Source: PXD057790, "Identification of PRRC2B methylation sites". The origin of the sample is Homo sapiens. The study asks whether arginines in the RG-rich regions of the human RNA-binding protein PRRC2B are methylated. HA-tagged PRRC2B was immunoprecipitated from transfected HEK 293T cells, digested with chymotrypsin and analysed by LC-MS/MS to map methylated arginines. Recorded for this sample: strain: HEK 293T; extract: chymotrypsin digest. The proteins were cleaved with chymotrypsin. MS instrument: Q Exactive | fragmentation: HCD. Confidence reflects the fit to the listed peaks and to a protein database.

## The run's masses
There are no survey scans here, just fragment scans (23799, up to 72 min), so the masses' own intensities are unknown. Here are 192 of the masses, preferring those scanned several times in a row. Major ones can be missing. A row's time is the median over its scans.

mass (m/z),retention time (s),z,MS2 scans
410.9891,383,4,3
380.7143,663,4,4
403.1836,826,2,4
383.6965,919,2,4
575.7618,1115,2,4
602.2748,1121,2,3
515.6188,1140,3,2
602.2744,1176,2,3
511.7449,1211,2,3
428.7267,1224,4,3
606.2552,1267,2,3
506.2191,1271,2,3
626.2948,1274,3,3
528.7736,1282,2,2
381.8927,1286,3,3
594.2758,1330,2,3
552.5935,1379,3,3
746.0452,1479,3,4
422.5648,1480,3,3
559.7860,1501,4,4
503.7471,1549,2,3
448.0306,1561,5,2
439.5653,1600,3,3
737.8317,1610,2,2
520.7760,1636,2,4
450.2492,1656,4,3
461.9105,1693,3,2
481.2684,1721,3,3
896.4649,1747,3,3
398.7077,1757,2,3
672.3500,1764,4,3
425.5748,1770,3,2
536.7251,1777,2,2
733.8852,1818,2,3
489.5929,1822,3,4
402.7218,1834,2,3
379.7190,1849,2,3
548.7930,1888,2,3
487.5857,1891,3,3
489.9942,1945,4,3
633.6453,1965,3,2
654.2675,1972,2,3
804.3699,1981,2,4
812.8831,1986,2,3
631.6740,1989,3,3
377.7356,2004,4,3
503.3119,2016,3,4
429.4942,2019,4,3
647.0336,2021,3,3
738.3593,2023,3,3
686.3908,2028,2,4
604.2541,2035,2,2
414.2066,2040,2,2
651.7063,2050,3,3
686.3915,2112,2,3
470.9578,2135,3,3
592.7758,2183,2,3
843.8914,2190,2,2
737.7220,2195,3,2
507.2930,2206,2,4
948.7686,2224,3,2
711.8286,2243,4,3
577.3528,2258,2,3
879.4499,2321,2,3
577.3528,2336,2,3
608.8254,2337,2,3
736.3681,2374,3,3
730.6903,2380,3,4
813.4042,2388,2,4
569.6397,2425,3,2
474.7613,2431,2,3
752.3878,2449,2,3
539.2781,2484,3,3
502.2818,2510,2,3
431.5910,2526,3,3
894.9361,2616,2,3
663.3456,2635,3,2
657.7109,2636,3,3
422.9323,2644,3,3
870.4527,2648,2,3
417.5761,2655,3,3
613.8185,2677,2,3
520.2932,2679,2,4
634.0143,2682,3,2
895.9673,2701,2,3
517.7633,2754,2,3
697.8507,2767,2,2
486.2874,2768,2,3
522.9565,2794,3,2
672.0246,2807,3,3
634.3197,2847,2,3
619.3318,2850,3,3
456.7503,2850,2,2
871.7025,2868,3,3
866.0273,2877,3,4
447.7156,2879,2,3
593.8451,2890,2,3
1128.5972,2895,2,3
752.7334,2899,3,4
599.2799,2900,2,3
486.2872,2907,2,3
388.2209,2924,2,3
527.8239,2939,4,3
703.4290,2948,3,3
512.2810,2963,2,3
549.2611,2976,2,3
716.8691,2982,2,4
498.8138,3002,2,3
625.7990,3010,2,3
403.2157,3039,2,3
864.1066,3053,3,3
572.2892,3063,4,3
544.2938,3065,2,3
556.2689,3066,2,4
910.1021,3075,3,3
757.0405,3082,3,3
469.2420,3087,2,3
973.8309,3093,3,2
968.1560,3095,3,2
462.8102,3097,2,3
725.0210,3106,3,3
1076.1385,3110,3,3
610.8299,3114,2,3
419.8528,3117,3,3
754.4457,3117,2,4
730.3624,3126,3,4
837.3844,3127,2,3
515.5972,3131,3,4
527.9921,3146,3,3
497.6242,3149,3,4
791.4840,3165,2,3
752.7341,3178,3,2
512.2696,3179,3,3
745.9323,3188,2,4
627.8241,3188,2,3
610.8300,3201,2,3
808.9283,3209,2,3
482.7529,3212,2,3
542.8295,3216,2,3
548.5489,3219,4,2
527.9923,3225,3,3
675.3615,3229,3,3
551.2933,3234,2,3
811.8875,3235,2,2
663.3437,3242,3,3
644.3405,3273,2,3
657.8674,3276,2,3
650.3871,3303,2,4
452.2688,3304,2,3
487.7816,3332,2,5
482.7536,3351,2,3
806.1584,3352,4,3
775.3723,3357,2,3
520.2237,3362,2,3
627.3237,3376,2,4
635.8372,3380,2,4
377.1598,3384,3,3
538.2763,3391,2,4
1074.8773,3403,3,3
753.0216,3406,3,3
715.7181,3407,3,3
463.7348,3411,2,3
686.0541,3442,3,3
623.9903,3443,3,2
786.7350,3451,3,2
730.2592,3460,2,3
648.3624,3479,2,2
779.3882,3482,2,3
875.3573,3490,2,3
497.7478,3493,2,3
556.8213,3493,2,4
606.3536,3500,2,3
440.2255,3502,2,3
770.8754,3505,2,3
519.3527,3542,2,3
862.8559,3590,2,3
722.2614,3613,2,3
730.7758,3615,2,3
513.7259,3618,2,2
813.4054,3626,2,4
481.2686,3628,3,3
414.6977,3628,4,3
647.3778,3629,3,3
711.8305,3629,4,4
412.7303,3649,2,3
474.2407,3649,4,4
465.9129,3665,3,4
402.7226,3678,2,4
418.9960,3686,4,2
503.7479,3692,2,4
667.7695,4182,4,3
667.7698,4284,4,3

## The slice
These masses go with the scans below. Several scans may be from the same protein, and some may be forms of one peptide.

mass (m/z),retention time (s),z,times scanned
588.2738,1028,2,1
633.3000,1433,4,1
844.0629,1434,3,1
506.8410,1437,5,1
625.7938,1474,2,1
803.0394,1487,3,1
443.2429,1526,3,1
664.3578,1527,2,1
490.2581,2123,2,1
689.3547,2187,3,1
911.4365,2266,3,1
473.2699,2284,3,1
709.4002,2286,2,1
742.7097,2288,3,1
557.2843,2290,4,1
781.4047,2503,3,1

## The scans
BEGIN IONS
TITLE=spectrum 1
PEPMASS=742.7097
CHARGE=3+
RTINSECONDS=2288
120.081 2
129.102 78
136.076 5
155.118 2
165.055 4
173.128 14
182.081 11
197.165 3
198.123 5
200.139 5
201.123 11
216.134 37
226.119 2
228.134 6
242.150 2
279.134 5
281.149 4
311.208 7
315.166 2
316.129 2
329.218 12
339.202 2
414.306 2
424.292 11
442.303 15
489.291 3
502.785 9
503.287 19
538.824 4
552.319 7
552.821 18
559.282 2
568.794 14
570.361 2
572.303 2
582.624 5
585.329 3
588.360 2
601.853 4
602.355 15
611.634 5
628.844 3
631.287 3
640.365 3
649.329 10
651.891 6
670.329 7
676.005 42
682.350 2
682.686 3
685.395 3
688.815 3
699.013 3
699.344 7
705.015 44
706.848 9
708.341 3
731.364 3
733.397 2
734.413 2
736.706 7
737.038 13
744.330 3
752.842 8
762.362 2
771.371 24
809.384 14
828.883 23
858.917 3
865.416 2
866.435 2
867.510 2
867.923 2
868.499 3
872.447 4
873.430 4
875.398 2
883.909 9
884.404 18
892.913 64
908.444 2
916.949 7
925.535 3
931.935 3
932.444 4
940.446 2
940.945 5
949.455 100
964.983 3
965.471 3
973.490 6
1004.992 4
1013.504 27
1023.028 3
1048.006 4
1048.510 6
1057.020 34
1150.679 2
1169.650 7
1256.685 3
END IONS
Annotated peaks:
182.081: y1
281.149: y2
866.435: y7
568.794: y9²⁺
706.848: y11²⁺
771.371: y12²⁺
828.883: y13²⁺
892.913: y14²⁺
949.455: y15²⁺
1013.504: y16²⁺
676.005: y16³⁺
1057.020: y17²⁺
705.015: y17³⁺
201.123: b2
329.218: b3
442.303: b4
570.361: b5
685.395: b6
731.364: b12²⁺
973.490: b16²⁺
1023.028: b17²⁺
762.362: y12-H2O²⁺
883.909: y14-H2O²⁺
884.404: y14-NH3²⁺
940.446: y15-H2O²⁺
940.945: y15-NH3²⁺
1004.992: y16-NH3²⁺
1048.006: y17-H2O²⁺
1048.510: y17-NH3²⁺
311.208: b3-H2O
424.292: b4-H2O
964.983: b16-NH3²⁺
173.128: a2
414.306: a4
736.706: p-H2O³⁺
737.038: p-NH3³⁺
198.123: internal SK-H2O
216.134: internal SK
242.150: internal LQ
120.081: Imm-F
136.076: Imm-Y
First choice: ISKLQDEFENRTRNVDVY - 0.99
From: Eukaryotic translation initiation factor 4 gamma 2 (EIF4G2, P78344)

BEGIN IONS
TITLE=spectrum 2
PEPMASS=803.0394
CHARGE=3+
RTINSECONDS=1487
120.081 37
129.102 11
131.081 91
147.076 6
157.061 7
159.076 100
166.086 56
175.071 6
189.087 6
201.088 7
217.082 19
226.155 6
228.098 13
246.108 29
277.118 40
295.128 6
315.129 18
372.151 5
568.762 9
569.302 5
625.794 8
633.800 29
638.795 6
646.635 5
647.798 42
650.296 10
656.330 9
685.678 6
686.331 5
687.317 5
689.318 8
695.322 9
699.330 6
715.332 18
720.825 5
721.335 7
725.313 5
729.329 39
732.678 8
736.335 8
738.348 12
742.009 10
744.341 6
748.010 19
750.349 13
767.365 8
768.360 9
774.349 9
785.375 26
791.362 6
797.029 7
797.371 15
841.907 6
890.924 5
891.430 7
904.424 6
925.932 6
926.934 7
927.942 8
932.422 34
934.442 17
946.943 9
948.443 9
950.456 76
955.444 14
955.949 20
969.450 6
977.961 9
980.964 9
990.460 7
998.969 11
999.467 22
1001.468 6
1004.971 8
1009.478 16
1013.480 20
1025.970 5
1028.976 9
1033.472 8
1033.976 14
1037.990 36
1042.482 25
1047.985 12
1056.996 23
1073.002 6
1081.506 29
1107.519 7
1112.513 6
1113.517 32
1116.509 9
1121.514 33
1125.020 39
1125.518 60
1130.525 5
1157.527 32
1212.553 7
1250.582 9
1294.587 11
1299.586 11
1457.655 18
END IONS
Annotated peaks:
166.086: y1
295.128: y2
725.313: y7
950.456: y9
1113.517: y10
1250.582: y11
625.794: y11²⁺
738.348: y13²⁺
980.964: y19²⁺
1009.478: y20²⁺
1037.990: y21²⁺
1081.506: y22²⁺
721.335: y22³⁺
1125.020: y23²⁺
750.349: y23³⁺
159.076: b2
246.108: b3
932.422: b12
1157.527: b14
1294.587: b15
647.798: b15²⁺
1457.655: b16
729.329: b16²⁺
841.907: b18²⁺
927.942: b20²⁺
1013.480: b22²⁺
1056.996: b23²⁺
1121.514: b24²⁺
277.118: y2-H2O
1028.976: y21-H2O²⁺
1073.002: y22-NH3²⁺
1116.509: y23-NH3²⁺
228.098: b3-H2O
315.129: b4-H2O
372.151: b5-H2O
638.795: b15-H2O²⁺
720.825: b16-NH3²⁺
1004.971: b22-NH3²⁺
1047.985: b23-H2O²⁺
1112.513: b24-H2O²⁺
131.081: a2
904.424: a12
797.029: p-H2O³⁺
797.371: p-NH3³⁺
147.076: internal SS-CO
157.061: internal SS-H2O
175.071: internal SS
189.087: internal SE-CO
217.082: internal SE
226.155: internal PK
569.302: internal PKTAGN
120.081: Imm-F
1125.518: y23²⁺ 13C
First choice: SASSGGGGSRGAPQHYPKTAGNSEF - 0.99
From: Eukaryotic translation initiation factor 4 gamma 2 (EIF4G2, P78344)

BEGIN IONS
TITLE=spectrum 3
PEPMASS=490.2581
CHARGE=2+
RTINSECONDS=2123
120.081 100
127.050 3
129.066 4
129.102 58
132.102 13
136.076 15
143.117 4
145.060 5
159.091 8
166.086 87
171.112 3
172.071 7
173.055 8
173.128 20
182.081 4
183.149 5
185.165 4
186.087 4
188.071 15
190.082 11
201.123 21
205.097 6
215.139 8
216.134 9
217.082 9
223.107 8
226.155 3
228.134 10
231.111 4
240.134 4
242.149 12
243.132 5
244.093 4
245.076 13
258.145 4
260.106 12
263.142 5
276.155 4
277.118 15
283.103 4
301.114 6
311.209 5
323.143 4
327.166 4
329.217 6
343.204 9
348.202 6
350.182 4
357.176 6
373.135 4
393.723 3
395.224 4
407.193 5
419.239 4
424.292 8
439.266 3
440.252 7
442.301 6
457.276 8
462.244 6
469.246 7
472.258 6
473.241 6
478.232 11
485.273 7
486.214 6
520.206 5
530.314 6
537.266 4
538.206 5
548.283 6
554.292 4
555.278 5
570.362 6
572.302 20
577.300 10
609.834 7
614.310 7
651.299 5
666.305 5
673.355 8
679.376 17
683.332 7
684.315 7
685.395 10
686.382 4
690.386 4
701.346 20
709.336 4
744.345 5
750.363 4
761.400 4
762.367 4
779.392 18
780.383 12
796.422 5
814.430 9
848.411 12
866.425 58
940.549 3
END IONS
Against scan 1, the neutral mass is about 1246.61 Da lighter. Recurring here: scan 1's b2, b3, b4, b5 and b6.
Annotated peaks:
166.086: y1
651.299: y5
779.392: y6
866.425: y7
201.123: b2
329.217: b3
442.301: b4
570.362: b5
685.395: b6
814.430: b7
277.118: y2-H2O
520.206: y4-H2O
762.367: y6-NH3
848.411: y7-H2O
311.209: b3-H2O
424.292: b4-H2O
796.422: b7-H2O
173.128: a2
216.134: internal SK
217.082: internal DE-CO
242.149: internal LQ
244.093: internal QD
245.076: internal DE
357.176: internal LQD
373.135: internal QDE
457.276: internal SKLQ
485.273: internal KLQD
120.081: Imm-F
First choice: ISKLQDEF - 0.99
From: Eukaryotic translation initiation factor 4 gamma 2 (EIF4G2, P78344)

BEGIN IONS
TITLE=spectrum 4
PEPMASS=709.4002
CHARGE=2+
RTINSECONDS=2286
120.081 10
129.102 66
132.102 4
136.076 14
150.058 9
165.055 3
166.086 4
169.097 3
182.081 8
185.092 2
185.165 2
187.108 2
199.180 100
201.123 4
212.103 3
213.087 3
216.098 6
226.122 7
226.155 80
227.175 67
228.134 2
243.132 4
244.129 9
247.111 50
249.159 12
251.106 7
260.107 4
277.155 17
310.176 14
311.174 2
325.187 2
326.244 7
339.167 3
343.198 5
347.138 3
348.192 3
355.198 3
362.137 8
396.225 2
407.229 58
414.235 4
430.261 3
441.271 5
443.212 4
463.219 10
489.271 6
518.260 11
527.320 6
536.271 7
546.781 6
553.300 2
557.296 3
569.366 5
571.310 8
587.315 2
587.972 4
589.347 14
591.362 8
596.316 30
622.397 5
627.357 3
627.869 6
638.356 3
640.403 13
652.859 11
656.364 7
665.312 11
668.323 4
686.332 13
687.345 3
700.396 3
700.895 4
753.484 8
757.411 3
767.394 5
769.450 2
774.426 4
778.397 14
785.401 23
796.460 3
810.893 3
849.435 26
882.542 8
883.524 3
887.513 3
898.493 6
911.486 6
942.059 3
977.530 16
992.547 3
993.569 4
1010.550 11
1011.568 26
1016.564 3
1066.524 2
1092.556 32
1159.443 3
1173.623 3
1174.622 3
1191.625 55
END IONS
Annotated peaks:
182.081: y1
310.176: y2
407.229: y3
536.271: y4
665.312: y5
778.397: y6
849.435: y7
977.530: y8
489.271: y8²⁺
1092.556: y9
546.781: y9²⁺
1191.625: y10
596.316: y10²⁺
652.859: y11²⁺
227.175: b2
326.244: b3
441.271: b4
569.366: b5
640.403: b6
753.484: b7
1011.568: b9
518.260: y4-H2O
1173.623: y10-H2O
587.315: y10-H2O²⁺
622.397: b6-H2O
993.569: b9-H2O
199.180: a2
700.396: p-H2O²⁺
226.155: internal PK
243.132: internal LE
244.129: internal DK
343.198: internal VDK
355.198: internal EPK
414.235: internal VDKA
443.212: internal ALEE
136.076: Imm-Y
700.895: p-H2O²⁺ 13C
1174.622: y10-H2O 13C
First choice: LIVDKALEEPKY - 0.99
From: Eukaryotic translation initiation factor 4 gamma 2 (EIF4G2, P78344)

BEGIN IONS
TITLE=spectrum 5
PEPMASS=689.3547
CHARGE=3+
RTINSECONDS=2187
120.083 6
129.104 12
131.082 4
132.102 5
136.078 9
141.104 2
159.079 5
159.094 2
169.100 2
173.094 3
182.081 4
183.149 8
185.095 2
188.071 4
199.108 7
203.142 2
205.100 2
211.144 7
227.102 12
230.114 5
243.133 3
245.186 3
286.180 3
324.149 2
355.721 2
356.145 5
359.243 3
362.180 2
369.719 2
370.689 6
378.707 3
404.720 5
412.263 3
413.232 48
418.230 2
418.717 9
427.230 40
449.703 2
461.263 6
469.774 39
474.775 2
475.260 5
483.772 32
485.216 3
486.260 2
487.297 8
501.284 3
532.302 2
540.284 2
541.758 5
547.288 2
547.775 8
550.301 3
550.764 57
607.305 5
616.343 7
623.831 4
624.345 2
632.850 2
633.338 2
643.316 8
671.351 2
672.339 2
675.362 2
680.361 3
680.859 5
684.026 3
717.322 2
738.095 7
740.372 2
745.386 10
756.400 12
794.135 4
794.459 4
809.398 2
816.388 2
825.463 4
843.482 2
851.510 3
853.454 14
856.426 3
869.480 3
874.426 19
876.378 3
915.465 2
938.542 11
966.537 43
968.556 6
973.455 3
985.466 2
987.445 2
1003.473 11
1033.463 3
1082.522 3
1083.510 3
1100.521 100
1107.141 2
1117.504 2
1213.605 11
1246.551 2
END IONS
Annotated peaks:
132.102: y1
203.142: y2
359.243: y3
487.297: y4
616.343: y5
745.386: y6
874.426: y7
1003.473: y8
1100.521: y9
550.764: y9²⁺
1213.605: y10
607.305: y10²⁺
643.316: b5
740.372: b6
370.689: b6²⁺
853.454: b7
427.230: b7²⁺
966.537: b8
483.772: b8²⁺
532.302: b9²⁺
856.426: y7-H2O
985.466: y8-H2O
1082.522: y9-H2O
541.758: y9-H2O²⁺
227.102: b2-NH3
362.180: b6-NH3²⁺
418.230: b7-H2O²⁺
418.717: b7-NH3²⁺
475.260: b8-NH3²⁺
825.463: a7
938.542: a8
183.149: internal PL-CO
211.144: internal PL
356.145: internal PEE
First choice: DKRENPLLPEEEEQRAI - 0.99
From: Eukaryotic translation initiation factor 4 gamma 2 (EIF4G2, P78344)

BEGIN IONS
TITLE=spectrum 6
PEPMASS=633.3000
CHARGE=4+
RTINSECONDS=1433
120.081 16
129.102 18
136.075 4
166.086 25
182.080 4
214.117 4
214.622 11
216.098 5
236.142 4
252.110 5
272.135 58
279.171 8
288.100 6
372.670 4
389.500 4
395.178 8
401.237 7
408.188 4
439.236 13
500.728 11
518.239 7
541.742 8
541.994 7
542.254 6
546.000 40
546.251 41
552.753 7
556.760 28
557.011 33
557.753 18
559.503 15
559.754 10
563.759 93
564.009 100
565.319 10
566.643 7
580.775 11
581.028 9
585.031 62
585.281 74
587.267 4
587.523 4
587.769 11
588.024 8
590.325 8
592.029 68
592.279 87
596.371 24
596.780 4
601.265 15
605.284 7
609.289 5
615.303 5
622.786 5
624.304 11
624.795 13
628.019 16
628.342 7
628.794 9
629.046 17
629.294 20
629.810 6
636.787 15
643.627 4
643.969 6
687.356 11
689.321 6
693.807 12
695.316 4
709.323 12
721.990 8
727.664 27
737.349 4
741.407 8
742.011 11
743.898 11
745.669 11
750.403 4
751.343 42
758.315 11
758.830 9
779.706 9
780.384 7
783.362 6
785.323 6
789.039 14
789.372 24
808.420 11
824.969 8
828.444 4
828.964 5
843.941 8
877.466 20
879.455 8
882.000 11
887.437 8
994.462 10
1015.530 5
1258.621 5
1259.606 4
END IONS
Annotated peaks:
166.086: y1
279.171: y2
887.437: y7
1015.530: y8
1258.621: y10
629.810: y10²⁺
994.462: y18²⁺
214.622: b3²⁺
272.135: b4²⁺
372.670: b6²⁺
408.188: b7²⁺
500.728: b9²⁺
557.753: b10²⁺
601.265: b11²⁺
636.787: b12²⁺
693.807: b13²⁺
689.321: b18³⁺
727.664: b19³⁺
751.343: b20³⁺
789.039: b21³⁺
628.794: p-H2O⁴⁺
629.046: p-NH3⁴⁺
120.081: Imm-F
629.294: p-NH3⁴⁺ 13C
789.372: b21³⁺ 13C
First choice: RRDDNSAANNSANEKERHDAIF - 0.99
From: Eukaryotic translation initiation factor 4 gamma 2 (EIF4G2, P78344)

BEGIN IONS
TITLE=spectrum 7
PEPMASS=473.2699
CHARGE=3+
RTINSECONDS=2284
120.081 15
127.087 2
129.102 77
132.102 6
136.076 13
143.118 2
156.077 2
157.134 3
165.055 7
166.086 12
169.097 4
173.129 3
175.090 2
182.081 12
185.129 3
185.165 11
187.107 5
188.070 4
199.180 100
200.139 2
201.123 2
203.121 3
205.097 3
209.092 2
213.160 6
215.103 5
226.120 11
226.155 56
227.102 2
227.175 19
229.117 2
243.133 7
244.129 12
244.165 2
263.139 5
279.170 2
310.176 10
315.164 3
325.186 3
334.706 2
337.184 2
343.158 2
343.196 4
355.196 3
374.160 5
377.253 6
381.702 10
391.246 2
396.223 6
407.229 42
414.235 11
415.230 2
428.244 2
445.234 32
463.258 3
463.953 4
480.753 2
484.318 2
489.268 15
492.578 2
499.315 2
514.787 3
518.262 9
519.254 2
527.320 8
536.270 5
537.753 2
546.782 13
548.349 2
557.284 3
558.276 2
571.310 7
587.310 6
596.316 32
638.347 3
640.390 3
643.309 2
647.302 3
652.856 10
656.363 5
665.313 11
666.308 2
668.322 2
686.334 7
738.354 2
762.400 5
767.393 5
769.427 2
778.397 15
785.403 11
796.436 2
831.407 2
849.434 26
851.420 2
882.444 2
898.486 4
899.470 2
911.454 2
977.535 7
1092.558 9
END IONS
Same neutral mass as scan 4, at another charge and at about the same time. Recurring here: that scan's y6, y7, y8, y8²⁺, y9, y9²⁺, y10²⁺ and y11²⁺.
Annotated peaks:
182.081: y1
310.176: y2
407.229: y3
536.270: y4
665.313: y5
778.397: y6
849.434: y7
977.535: y8
489.268: y8²⁺
1092.558: y9
546.782: y9²⁺
596.316: y10²⁺
652.856: y11²⁺
227.175: b2
518.262: y4-H2O
647.302: y5-H2O
480.753: y8-NH3²⁺
587.310: y10-H2O²⁺
199.180: a2
157.134: internal AL-CO
185.129: internal AL
185.165: internal IV-CO
187.107: internal VD-CO
200.139: internal KA
209.092: internal EP-H2O
213.160: internal IV
215.103: internal VD
226.155: internal PK
227.102: internal EP
243.133: internal LE
244.129: internal DK
315.164: internal DKA
337.184: internal EPK-H2O
343.196: internal VDK
355.196: internal EPK
414.235: internal VDKA
136.076: Imm-Y
First choice: LIVDKALEEPKY - 0.99
From: Eukaryotic translation initiation factor 4 gamma 2 (EIF4G2, P78344)

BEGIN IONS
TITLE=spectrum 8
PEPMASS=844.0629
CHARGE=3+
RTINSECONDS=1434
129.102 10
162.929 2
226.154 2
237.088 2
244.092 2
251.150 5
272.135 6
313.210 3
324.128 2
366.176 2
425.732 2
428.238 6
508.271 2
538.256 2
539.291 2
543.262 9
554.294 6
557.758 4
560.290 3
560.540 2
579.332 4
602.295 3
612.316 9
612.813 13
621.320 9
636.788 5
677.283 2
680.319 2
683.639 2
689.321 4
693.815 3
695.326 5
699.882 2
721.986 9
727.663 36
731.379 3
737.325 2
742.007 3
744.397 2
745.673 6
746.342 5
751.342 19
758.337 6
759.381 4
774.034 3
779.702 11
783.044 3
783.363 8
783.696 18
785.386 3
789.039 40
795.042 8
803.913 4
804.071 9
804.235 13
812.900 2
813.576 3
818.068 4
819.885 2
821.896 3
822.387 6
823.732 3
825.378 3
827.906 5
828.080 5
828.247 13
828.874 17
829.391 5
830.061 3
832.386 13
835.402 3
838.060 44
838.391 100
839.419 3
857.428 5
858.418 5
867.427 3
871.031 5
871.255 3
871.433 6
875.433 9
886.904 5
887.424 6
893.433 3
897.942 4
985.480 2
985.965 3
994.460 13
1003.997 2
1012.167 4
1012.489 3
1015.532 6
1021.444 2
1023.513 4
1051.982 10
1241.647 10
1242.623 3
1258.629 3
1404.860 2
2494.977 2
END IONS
Same neutral mass as scan 6, at another charge and at about the same time. The peaks in common include scan 6's b4²⁺, b10²⁺, b12²⁺, b13²⁺, y7, y8, y10 and y18²⁺.
Annotated peaks:
602.295: y5
887.424: y7
1015.532: y8
508.271: y8²⁺
1258.629: y10
858.418: y15²⁺
994.460: y18²⁺
1051.982: y19²⁺
313.210: b2
428.238: b3
543.262: b4
272.135: b4²⁺
557.758: b10²⁺
636.788: b12²⁺
693.815: b13²⁺
758.337: b14²⁺
822.387: b15²⁺
886.904: b16²⁺
985.965: y18-NH3²⁺
838.060: p-H2O³⁺
838.391: p-NH3³⁺
First choice: RRDDNSAANNSANEKERHDAIF - 0.99
From: Eukaryotic translation initiation factor 4 gamma 2 (EIF4G2, P78344)

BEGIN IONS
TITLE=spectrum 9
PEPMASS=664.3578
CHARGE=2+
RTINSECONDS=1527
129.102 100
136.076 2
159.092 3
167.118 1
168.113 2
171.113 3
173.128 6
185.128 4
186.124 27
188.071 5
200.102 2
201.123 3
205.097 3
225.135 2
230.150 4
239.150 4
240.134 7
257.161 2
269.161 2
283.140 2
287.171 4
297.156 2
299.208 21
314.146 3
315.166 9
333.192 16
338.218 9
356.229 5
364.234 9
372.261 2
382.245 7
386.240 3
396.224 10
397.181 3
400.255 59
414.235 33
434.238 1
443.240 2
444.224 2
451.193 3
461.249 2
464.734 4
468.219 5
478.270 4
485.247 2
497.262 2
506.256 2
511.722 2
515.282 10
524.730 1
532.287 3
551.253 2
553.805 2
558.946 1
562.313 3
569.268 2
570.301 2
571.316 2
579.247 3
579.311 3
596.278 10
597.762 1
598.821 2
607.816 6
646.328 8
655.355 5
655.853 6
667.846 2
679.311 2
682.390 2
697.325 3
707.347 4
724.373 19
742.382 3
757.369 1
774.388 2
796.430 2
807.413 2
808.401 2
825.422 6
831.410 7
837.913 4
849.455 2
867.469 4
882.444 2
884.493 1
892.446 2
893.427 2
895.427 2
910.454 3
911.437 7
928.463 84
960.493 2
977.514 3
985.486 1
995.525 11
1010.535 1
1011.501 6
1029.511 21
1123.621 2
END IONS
Annotated peaks:
205.097: y1
333.192: y2
461.249: y3
532.287: y4
646.328: y5
774.388: y6
831.410: y7
928.463: y8
464.734: y8²⁺
1029.511: y9
579.311: y10²⁺
607.816: y11²⁺
171.113: b2
299.208: b3
400.255: b4
682.390: b7
796.430: b8
867.469: b9
434.238: b9²⁺
995.525: b10
1123.621: b11
562.313: b11²⁺
443.240: y3-H2O
444.224: y3-NH3
757.369: y6-NH3
911.437: y8-NH3
1011.501: y9-H2O
506.256: y9-H2O²⁺
570.301: y10-H2O²⁺
382.245: b4-H2O
849.455: b9-H2O
977.514: b10-H2O
553.805: b11-NH3²⁺
372.261: a4
655.355: p-H2O²⁺
186.124: internal GK
200.102: internal AQ
230.150: internal KT
257.161: internal QK
269.161: internal GKT-H2O
283.140: internal PGQ
287.171: internal GKT
314.146: internal QNA
397.181: internal PGQN
468.219: internal PGQNA
596.278: internal PGQNAQ
159.092: Imm-W
655.853: p-H2O²⁺ 13C
First choice: LGKTPGQNAQKW - 0.99
From: Eukaryotic translation initiation factor 4 gamma 2 (EIF4G2, P78344)

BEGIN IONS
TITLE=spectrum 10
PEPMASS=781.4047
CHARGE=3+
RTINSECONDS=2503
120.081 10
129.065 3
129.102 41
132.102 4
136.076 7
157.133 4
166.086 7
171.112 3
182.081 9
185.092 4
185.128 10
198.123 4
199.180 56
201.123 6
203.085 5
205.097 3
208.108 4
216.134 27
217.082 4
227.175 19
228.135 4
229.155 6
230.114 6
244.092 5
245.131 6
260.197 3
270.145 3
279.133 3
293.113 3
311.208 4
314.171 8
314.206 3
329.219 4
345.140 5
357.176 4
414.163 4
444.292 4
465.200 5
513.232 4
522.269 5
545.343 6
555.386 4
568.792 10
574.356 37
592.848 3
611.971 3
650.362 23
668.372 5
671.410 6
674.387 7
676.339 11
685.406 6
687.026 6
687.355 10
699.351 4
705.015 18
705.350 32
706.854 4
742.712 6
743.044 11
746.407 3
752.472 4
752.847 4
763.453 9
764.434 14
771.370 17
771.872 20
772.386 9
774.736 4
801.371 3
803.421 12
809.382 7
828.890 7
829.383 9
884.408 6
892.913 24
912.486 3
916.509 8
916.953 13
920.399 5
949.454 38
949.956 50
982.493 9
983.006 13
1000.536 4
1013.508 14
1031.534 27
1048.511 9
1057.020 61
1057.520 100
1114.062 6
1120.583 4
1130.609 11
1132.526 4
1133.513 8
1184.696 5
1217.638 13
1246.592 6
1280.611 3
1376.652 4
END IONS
Annotated peaks:
182.081: y1
568.792: y9²⁺
706.854: y11²⁺
771.370: y12²⁺
828.890: y13²⁺
892.913: y14²⁺
949.454: y15²⁺
1013.508: y16²⁺
1057.020: y17²⁺
705.015: y17³⁺
742.712: y18³⁺
227.175: b2
314.206: b3
555.386: b5
884.408: y14-NH3²⁺
1048.511: y17-NH3²⁺
199.180: a2
774.736: p-NH3³⁺
311.208: internal ISK-H2O
314.171: internal VDV
329.219: internal ISK
357.176: internal LQD
120.081: Imm-F
136.076: Imm-Y
705.350: y17³⁺ 13C
743.044: y18³⁺ 13C
771.872: y12²⁺ 13C
949.956: y15²⁺ 13C
1057.520: y17²⁺ 13C
First choice: LISKLQDEFENRTRNVDVY at M+3 - 0.99
From: Eukaryotic translation initiation factor 4 gamma 2 (EIF4G2, P78344)

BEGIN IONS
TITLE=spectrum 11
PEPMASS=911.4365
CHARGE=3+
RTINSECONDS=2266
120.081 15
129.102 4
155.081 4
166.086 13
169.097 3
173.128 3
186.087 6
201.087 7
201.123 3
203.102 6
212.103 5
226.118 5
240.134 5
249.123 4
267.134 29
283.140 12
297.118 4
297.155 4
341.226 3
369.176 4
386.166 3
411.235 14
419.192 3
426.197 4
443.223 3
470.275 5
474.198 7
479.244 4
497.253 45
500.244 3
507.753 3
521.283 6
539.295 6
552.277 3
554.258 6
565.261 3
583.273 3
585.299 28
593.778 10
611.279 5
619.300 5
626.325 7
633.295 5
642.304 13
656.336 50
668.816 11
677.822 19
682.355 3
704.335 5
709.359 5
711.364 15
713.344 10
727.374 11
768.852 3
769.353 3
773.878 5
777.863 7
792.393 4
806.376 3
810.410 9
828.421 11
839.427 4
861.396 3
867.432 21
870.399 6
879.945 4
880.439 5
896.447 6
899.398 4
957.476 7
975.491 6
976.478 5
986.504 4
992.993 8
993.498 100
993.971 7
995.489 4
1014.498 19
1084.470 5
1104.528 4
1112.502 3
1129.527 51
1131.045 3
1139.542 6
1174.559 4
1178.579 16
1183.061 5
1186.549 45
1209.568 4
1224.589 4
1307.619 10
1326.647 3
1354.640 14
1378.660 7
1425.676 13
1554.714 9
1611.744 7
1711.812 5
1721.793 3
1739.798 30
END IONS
Annotated peaks:
166.086: y1
267.134: y2
583.273: y5
711.364: y6
839.427: y7
896.447: y8
993.498: y9
497.253: y9²⁺
1178.579: y11
1307.619: y12
1378.660: y13
773.878: y15²⁺
341.226: b3
470.275: b4
585.299: b5
656.336: b6
867.432: b8
1014.498: b9
507.753: b9²⁺
1129.527: b10
565.261: b10²⁺
1186.549: b11
593.778: b11²⁺
642.304: b12²⁺
1354.640: b13
677.822: b13²⁺
1425.676: b14
713.344: b14²⁺
1554.714: b15
777.863: b15²⁺
1611.744: b16
806.376: b16²⁺
1739.798: b17
870.399: b17²⁺
1139.542: b22²⁺
1183.061: b23²⁺
249.123: y2-H2O
975.491: y9-H2O
976.478: y9-NH3
1104.528: y10-NH3
552.277: y10-H2O²⁺
1112.502: b10-NH3
633.295: b12-H2O²⁺
668.816: b13-H2O²⁺
704.335: b14-H2O²⁺
768.852: b15-H2O²⁺
769.353: b15-NH3²⁺
1721.793: b17-H2O
861.396: b17-H2O²⁺
1174.559: b23-NH3²⁺
1224.589: b24-H2O²⁺
986.504: a9
1326.647: a13
1711.812: a17
155.081: internal GP
169.097: internal AP
186.087: internal GQ
201.087: internal AE
203.102: internal TT
212.103: internal PN
226.118: internal QP
240.134: internal PAA
283.140: internal APN
297.155: internal GPAA
369.176: internal PAAE
386.166: internal AEGQ
411.235: internal PGQK
426.197: internal PAAEG
474.198: internal PNFD
539.295: internal PGQKQ
554.258: internal PAAEGQ
626.325: internal PGQKQS
120.081: Imm-F
First choice: RLAEDAPNFDGPAAEGQPGQKQSTTF - 0.99
From: Eukaryotic translation initiation factor 4 gamma 2 (EIF4G2, P78344)

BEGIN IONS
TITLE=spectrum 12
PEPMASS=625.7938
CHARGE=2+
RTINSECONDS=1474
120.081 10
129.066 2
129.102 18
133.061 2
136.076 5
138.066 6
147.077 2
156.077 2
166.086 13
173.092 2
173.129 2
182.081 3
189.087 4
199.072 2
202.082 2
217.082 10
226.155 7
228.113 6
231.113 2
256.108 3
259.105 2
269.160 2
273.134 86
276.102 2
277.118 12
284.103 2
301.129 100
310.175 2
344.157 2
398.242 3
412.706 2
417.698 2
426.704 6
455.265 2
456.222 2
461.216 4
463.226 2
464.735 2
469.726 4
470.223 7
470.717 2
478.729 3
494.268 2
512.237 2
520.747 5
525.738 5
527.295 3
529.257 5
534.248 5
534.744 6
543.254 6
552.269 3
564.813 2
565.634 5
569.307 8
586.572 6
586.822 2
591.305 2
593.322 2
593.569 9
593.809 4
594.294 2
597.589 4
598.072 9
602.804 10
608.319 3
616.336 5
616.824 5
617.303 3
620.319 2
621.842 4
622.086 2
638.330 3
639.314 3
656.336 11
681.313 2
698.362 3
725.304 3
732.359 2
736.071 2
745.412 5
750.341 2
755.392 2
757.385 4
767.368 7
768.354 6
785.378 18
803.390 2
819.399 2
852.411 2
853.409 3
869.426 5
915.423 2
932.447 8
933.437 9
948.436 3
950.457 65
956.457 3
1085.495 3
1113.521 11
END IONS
Relative to scan 2, this peptide measures about 1156.52 Da lighter. Shared peaks include scan 2's y1, y7, y9 and y10. Moved by the same mass, divided by the ion's charge: scan 2's b16 to 301.129 (b2 here), b23²⁺ to 478.729 (b9²⁺ here), b24²⁺ to 543.254 (b10²⁺ here).
Annotated peaks:
166.086: y1
725.304: y7
853.409: y8
950.457: y9
1113.521: y10
301.129: b2
698.362: b6
869.426: b8
956.457: b9
478.729: b9²⁺
1085.495: b10
543.254: b10²⁺
277.118: y2-H2O
932.447: y9-H2O
933.437: y9-NH3
426.704: b8-NH3²⁺
469.726: b9-H2O²⁺
470.223: b9-NH3²⁺
534.248: b10-H2O²⁺
534.744: b10-NH3²⁺
273.134: a2
129.066: internal AG
173.092: internal TA
189.087: internal SE-CO
199.072: internal SE-H2O
202.082: internal NS
217.082: internal SE
226.155: internal PK
259.105: internal GNS
344.157: internal TAGN
398.242: internal PKTA
455.265: internal PKTAG
569.307: internal PKTAGN
120.081: Imm-F
136.076: Imm-Y
First choice: HYPKTAGNSEF - 0.99
From: Eukaryotic translation initiation factor 4 gamma 2 (EIF4G2, P78344)

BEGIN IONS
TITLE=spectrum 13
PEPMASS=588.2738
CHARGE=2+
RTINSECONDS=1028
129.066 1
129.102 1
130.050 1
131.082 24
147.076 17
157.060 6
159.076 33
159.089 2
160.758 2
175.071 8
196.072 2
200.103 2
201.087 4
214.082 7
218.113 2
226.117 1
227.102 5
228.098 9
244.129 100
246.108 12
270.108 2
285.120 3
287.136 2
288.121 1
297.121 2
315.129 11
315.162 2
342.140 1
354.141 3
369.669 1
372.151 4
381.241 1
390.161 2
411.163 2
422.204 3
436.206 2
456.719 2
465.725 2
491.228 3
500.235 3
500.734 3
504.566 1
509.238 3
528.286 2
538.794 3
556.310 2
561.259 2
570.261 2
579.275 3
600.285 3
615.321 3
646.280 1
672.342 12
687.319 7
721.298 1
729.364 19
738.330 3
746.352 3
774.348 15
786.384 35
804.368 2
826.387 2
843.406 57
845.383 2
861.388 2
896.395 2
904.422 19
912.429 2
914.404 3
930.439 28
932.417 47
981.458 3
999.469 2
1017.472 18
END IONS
Compared with scan 2, the neutral mass is about 1231.56 Da lighter. Recurring here: scan 2's b2, b3 and b12. Shifted by that mass, divided by the ion's charge: that scan's y21²⁺ to 422.204 (y10²⁺ here), y22²⁺ to 465.725 (y11²⁺ here), y23²⁺ to 509.238 (y12²⁺ here).
Annotated peaks:
147.076: y1
244.129: y2
528.286: y5
615.321: y6
672.342: y7
729.364: y8
786.384: y9
843.406: y10
422.204: y10²⁺
930.439: y11
465.725: y11²⁺
1017.472: y12
509.238: y12²⁺
159.076: b2
246.108: b3
390.161: b5
861.388: b11
932.417: b12
129.066: y1-H2O
130.050: y1-NH3
226.117: y2-H2O
227.102: y2-NH3
826.387: y10-NH3
912.429: y11-H2O
456.719: y11-H2O²⁺
500.235: y12-H2O²⁺
228.098: b3-H2O
315.129: b4-H2O
372.151: b5-H2O
914.404: b12-H2O
131.082: a2
218.113: a3
904.422: a12
157.060: internal SS-H2O
175.071: internal SS
500.734: y12-H2O²⁺ 13C
First choice: SASSGGGGSRGAPQ - 0.99
From: Eukaryotic translation initiation factor 4 gamma 2 (EIF4G2, P78344)

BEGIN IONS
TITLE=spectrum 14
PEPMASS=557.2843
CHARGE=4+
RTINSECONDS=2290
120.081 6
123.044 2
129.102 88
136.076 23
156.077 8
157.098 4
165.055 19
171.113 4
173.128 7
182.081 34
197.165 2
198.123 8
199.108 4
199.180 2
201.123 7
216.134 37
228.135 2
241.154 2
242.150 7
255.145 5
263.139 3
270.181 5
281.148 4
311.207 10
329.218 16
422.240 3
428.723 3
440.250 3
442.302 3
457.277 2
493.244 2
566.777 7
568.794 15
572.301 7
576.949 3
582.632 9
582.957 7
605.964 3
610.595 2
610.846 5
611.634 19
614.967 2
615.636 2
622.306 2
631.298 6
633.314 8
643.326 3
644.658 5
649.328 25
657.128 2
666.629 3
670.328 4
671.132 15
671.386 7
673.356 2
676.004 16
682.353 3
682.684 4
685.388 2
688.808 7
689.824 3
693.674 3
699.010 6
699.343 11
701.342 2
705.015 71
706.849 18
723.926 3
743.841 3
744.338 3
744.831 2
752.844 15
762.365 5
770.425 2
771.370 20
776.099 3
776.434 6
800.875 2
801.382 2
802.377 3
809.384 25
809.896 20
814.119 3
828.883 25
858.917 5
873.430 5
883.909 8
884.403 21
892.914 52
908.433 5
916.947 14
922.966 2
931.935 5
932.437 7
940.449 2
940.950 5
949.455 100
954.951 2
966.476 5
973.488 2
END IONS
Same neutral mass as scan 1, at another charge and at about the same time. The peaks in common include scan 1's y9²⁺, y11²⁺, y12²⁺, y13²⁺, y14²⁺, y15²⁺, y16³⁺ and y17³⁺.
Annotated peaks:
182.081: y1
281.148: y2
568.794: y9²⁺
633.314: y10²⁺
706.849: y11²⁺
771.370: y12²⁺
828.883: y13²⁺
892.914: y14²⁺
949.455: y15²⁺
676.004: y16³⁺
705.015: y17³⁺
201.123: b2
329.218: b3
442.302: b4
685.388: b6
973.488: b16²⁺
649.328: b16³⁺
682.353: b17³⁺
263.139: y2-H2O
762.365: y12-H2O²⁺
883.909: y14-H2O²⁺
884.403: y14-NH3²⁺
940.449: y15-H2O²⁺
940.950: y15-NH3²⁺
311.207: b3-H2O
173.128: a2
198.123: internal SK-H2O
216.134: internal SK
242.150: internal LQ
457.277: internal SKLQ
120.081: Imm-F
136.076: Imm-Y
682.684: b17³⁺ 13C
First choice: ISKLQDEFENRTRNVDVY - 0.99
From: Eukaryotic translation initiation factor 4 gamma 2 (EIF4G2, P78344)

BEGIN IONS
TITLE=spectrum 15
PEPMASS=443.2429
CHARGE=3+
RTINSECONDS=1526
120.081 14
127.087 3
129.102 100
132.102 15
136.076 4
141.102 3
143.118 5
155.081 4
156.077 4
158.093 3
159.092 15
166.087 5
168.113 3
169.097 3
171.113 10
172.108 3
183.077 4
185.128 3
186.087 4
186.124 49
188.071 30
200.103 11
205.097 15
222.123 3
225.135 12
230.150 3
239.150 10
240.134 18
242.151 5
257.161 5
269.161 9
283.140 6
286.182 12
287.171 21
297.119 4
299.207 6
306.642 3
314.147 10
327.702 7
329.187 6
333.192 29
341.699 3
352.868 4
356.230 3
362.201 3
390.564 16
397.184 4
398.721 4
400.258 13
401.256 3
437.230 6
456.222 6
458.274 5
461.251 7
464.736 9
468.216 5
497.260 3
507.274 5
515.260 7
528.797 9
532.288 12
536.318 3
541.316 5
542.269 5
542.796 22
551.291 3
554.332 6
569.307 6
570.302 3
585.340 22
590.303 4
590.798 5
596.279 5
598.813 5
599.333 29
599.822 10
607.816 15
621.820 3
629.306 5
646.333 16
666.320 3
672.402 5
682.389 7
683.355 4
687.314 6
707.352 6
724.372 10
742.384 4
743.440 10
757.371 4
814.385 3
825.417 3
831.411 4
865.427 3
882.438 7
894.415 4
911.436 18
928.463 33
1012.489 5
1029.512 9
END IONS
Same neutral mass as scan 9, in a different charge state and at about the same time. Shared peaks include that scan's y3, y4, y5, y7, y8, y8²⁺, y9 and y11²⁺.
Annotated peaks:
205.097: y1
333.192: y2
461.251: y3
532.288: y4
646.333: y5
831.411: y7
928.463: y8
464.736: y8²⁺
1029.512: y9
515.260: y9²⁺
607.816: y11²⁺
171.113: b2
299.207: b3
400.258: b4
554.332: b6
682.389: b7
341.699: b7²⁺
398.721: b8²⁺
629.306: y5-NH3
814.385: y7-NH3
911.436: y8-NH3
456.222: y8-NH3²⁺
1012.489: y9-NH3
570.302: y10-H2O²⁺
598.813: y11-H2O²⁺
141.102: b3-H2O²⁺
536.318: b6-H2O
143.118: a2
269.161: internal GKT-H2O
283.140: internal PGQ
287.171: internal GKT
314.147: internal QNA
397.184: internal PGQN
596.279: internal PGQNAQ
159.092: Imm-W
First choice: LGKTPGQNAQKW - 0.99
From: Eukaryotic translation initiation factor 4 gamma 2 (EIF4G2, P78344)

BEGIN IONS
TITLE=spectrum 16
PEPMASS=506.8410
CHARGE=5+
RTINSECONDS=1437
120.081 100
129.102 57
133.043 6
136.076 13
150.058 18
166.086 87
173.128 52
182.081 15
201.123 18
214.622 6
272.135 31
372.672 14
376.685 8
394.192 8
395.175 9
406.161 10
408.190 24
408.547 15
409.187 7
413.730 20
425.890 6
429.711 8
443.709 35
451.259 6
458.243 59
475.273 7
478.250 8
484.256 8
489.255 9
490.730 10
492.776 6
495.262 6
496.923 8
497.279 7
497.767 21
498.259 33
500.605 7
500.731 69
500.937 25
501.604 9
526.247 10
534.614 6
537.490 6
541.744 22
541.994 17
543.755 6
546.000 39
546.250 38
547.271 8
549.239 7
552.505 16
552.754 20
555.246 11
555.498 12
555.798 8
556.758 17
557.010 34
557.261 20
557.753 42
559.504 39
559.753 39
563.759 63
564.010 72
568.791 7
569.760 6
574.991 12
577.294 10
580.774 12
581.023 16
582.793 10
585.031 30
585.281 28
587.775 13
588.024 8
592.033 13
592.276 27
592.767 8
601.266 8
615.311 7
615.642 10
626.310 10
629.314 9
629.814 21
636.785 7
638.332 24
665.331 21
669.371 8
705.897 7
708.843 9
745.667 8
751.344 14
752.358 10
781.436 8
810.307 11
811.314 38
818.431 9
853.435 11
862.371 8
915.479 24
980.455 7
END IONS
The same neutral mass as scan 8, at another charge and at about the same time. The peaks in common include scan 8's b4²⁺, b10²⁺ and b12²⁺.
Annotated peaks:
166.086: y1
629.814: y10²⁺
665.331: y11²⁺
708.843: y12²⁺
214.622: b3²⁺
272.135: b4²⁺
372.672: b6²⁺
408.190: b7²⁺
443.709: b8²⁺
500.731: b9²⁺
557.753: b10²⁺
601.266: b11²⁺
636.785: b12²⁺
751.344: b20³⁺
549.239: b10-NH3²⁺
120.081: Imm-F
First choice: RRDDNSAANNSANEKERHDAIF - 0.99
From: Eukaryotic translation initiation factor 4 gamma 2 (EIF4G2, P78344)

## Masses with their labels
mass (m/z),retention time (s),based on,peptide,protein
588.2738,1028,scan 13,SASSGGGGSRGAPQ,EIF4G2
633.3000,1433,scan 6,RRDDNSAANNSANEKERHDAIF,EIF4G2
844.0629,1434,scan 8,RRDDNSAANNSANEKERHDAIF,EIF4G2
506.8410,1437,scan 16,RRDDNSAANNSANEKERHDAIF,EIF4G2
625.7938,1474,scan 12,HYPKTAGNSEF,EIF4G2
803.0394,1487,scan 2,SASSGGGGSRGAPQHYPKTAGNSEF,EIF4G2
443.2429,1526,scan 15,LGKTPGQNAQKW,EIF4G2
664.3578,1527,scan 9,LGKTPGQNAQKW,EIF4G2
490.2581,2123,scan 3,ISKLQDEF,EIF4G2
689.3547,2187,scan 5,DKRENPLLPEEEEQRAI,EIF4G2
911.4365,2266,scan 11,RLAEDAPNFDGPAAEGQPGQKQSTTF,EIF4G2
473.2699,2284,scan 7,LIVDKALEEPKY,EIF4G2
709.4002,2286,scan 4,LIVDKALEEPKY,EIF4G2
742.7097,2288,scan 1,ISKLQDEFENRTRNVDVY,EIF4G2
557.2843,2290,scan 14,ISKLQDEFENRTRNVDVY,EIF4G2
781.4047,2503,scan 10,LISKLQDEFENRTRNVDVY at M+3,EIF4G2

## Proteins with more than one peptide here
- Scans 1, 2, 3, 4, 5, 6, 7, 8, 9, 10, 11, 12, 13, 14, 15 and 16: 11 peptides of Eukaryotic translation initiation factor 4 gamma 2 (EIF4G2, P78344). These scans cover residues 14-50, 57-78, 117-128, 138-163 and 167-202 of its 907 residues.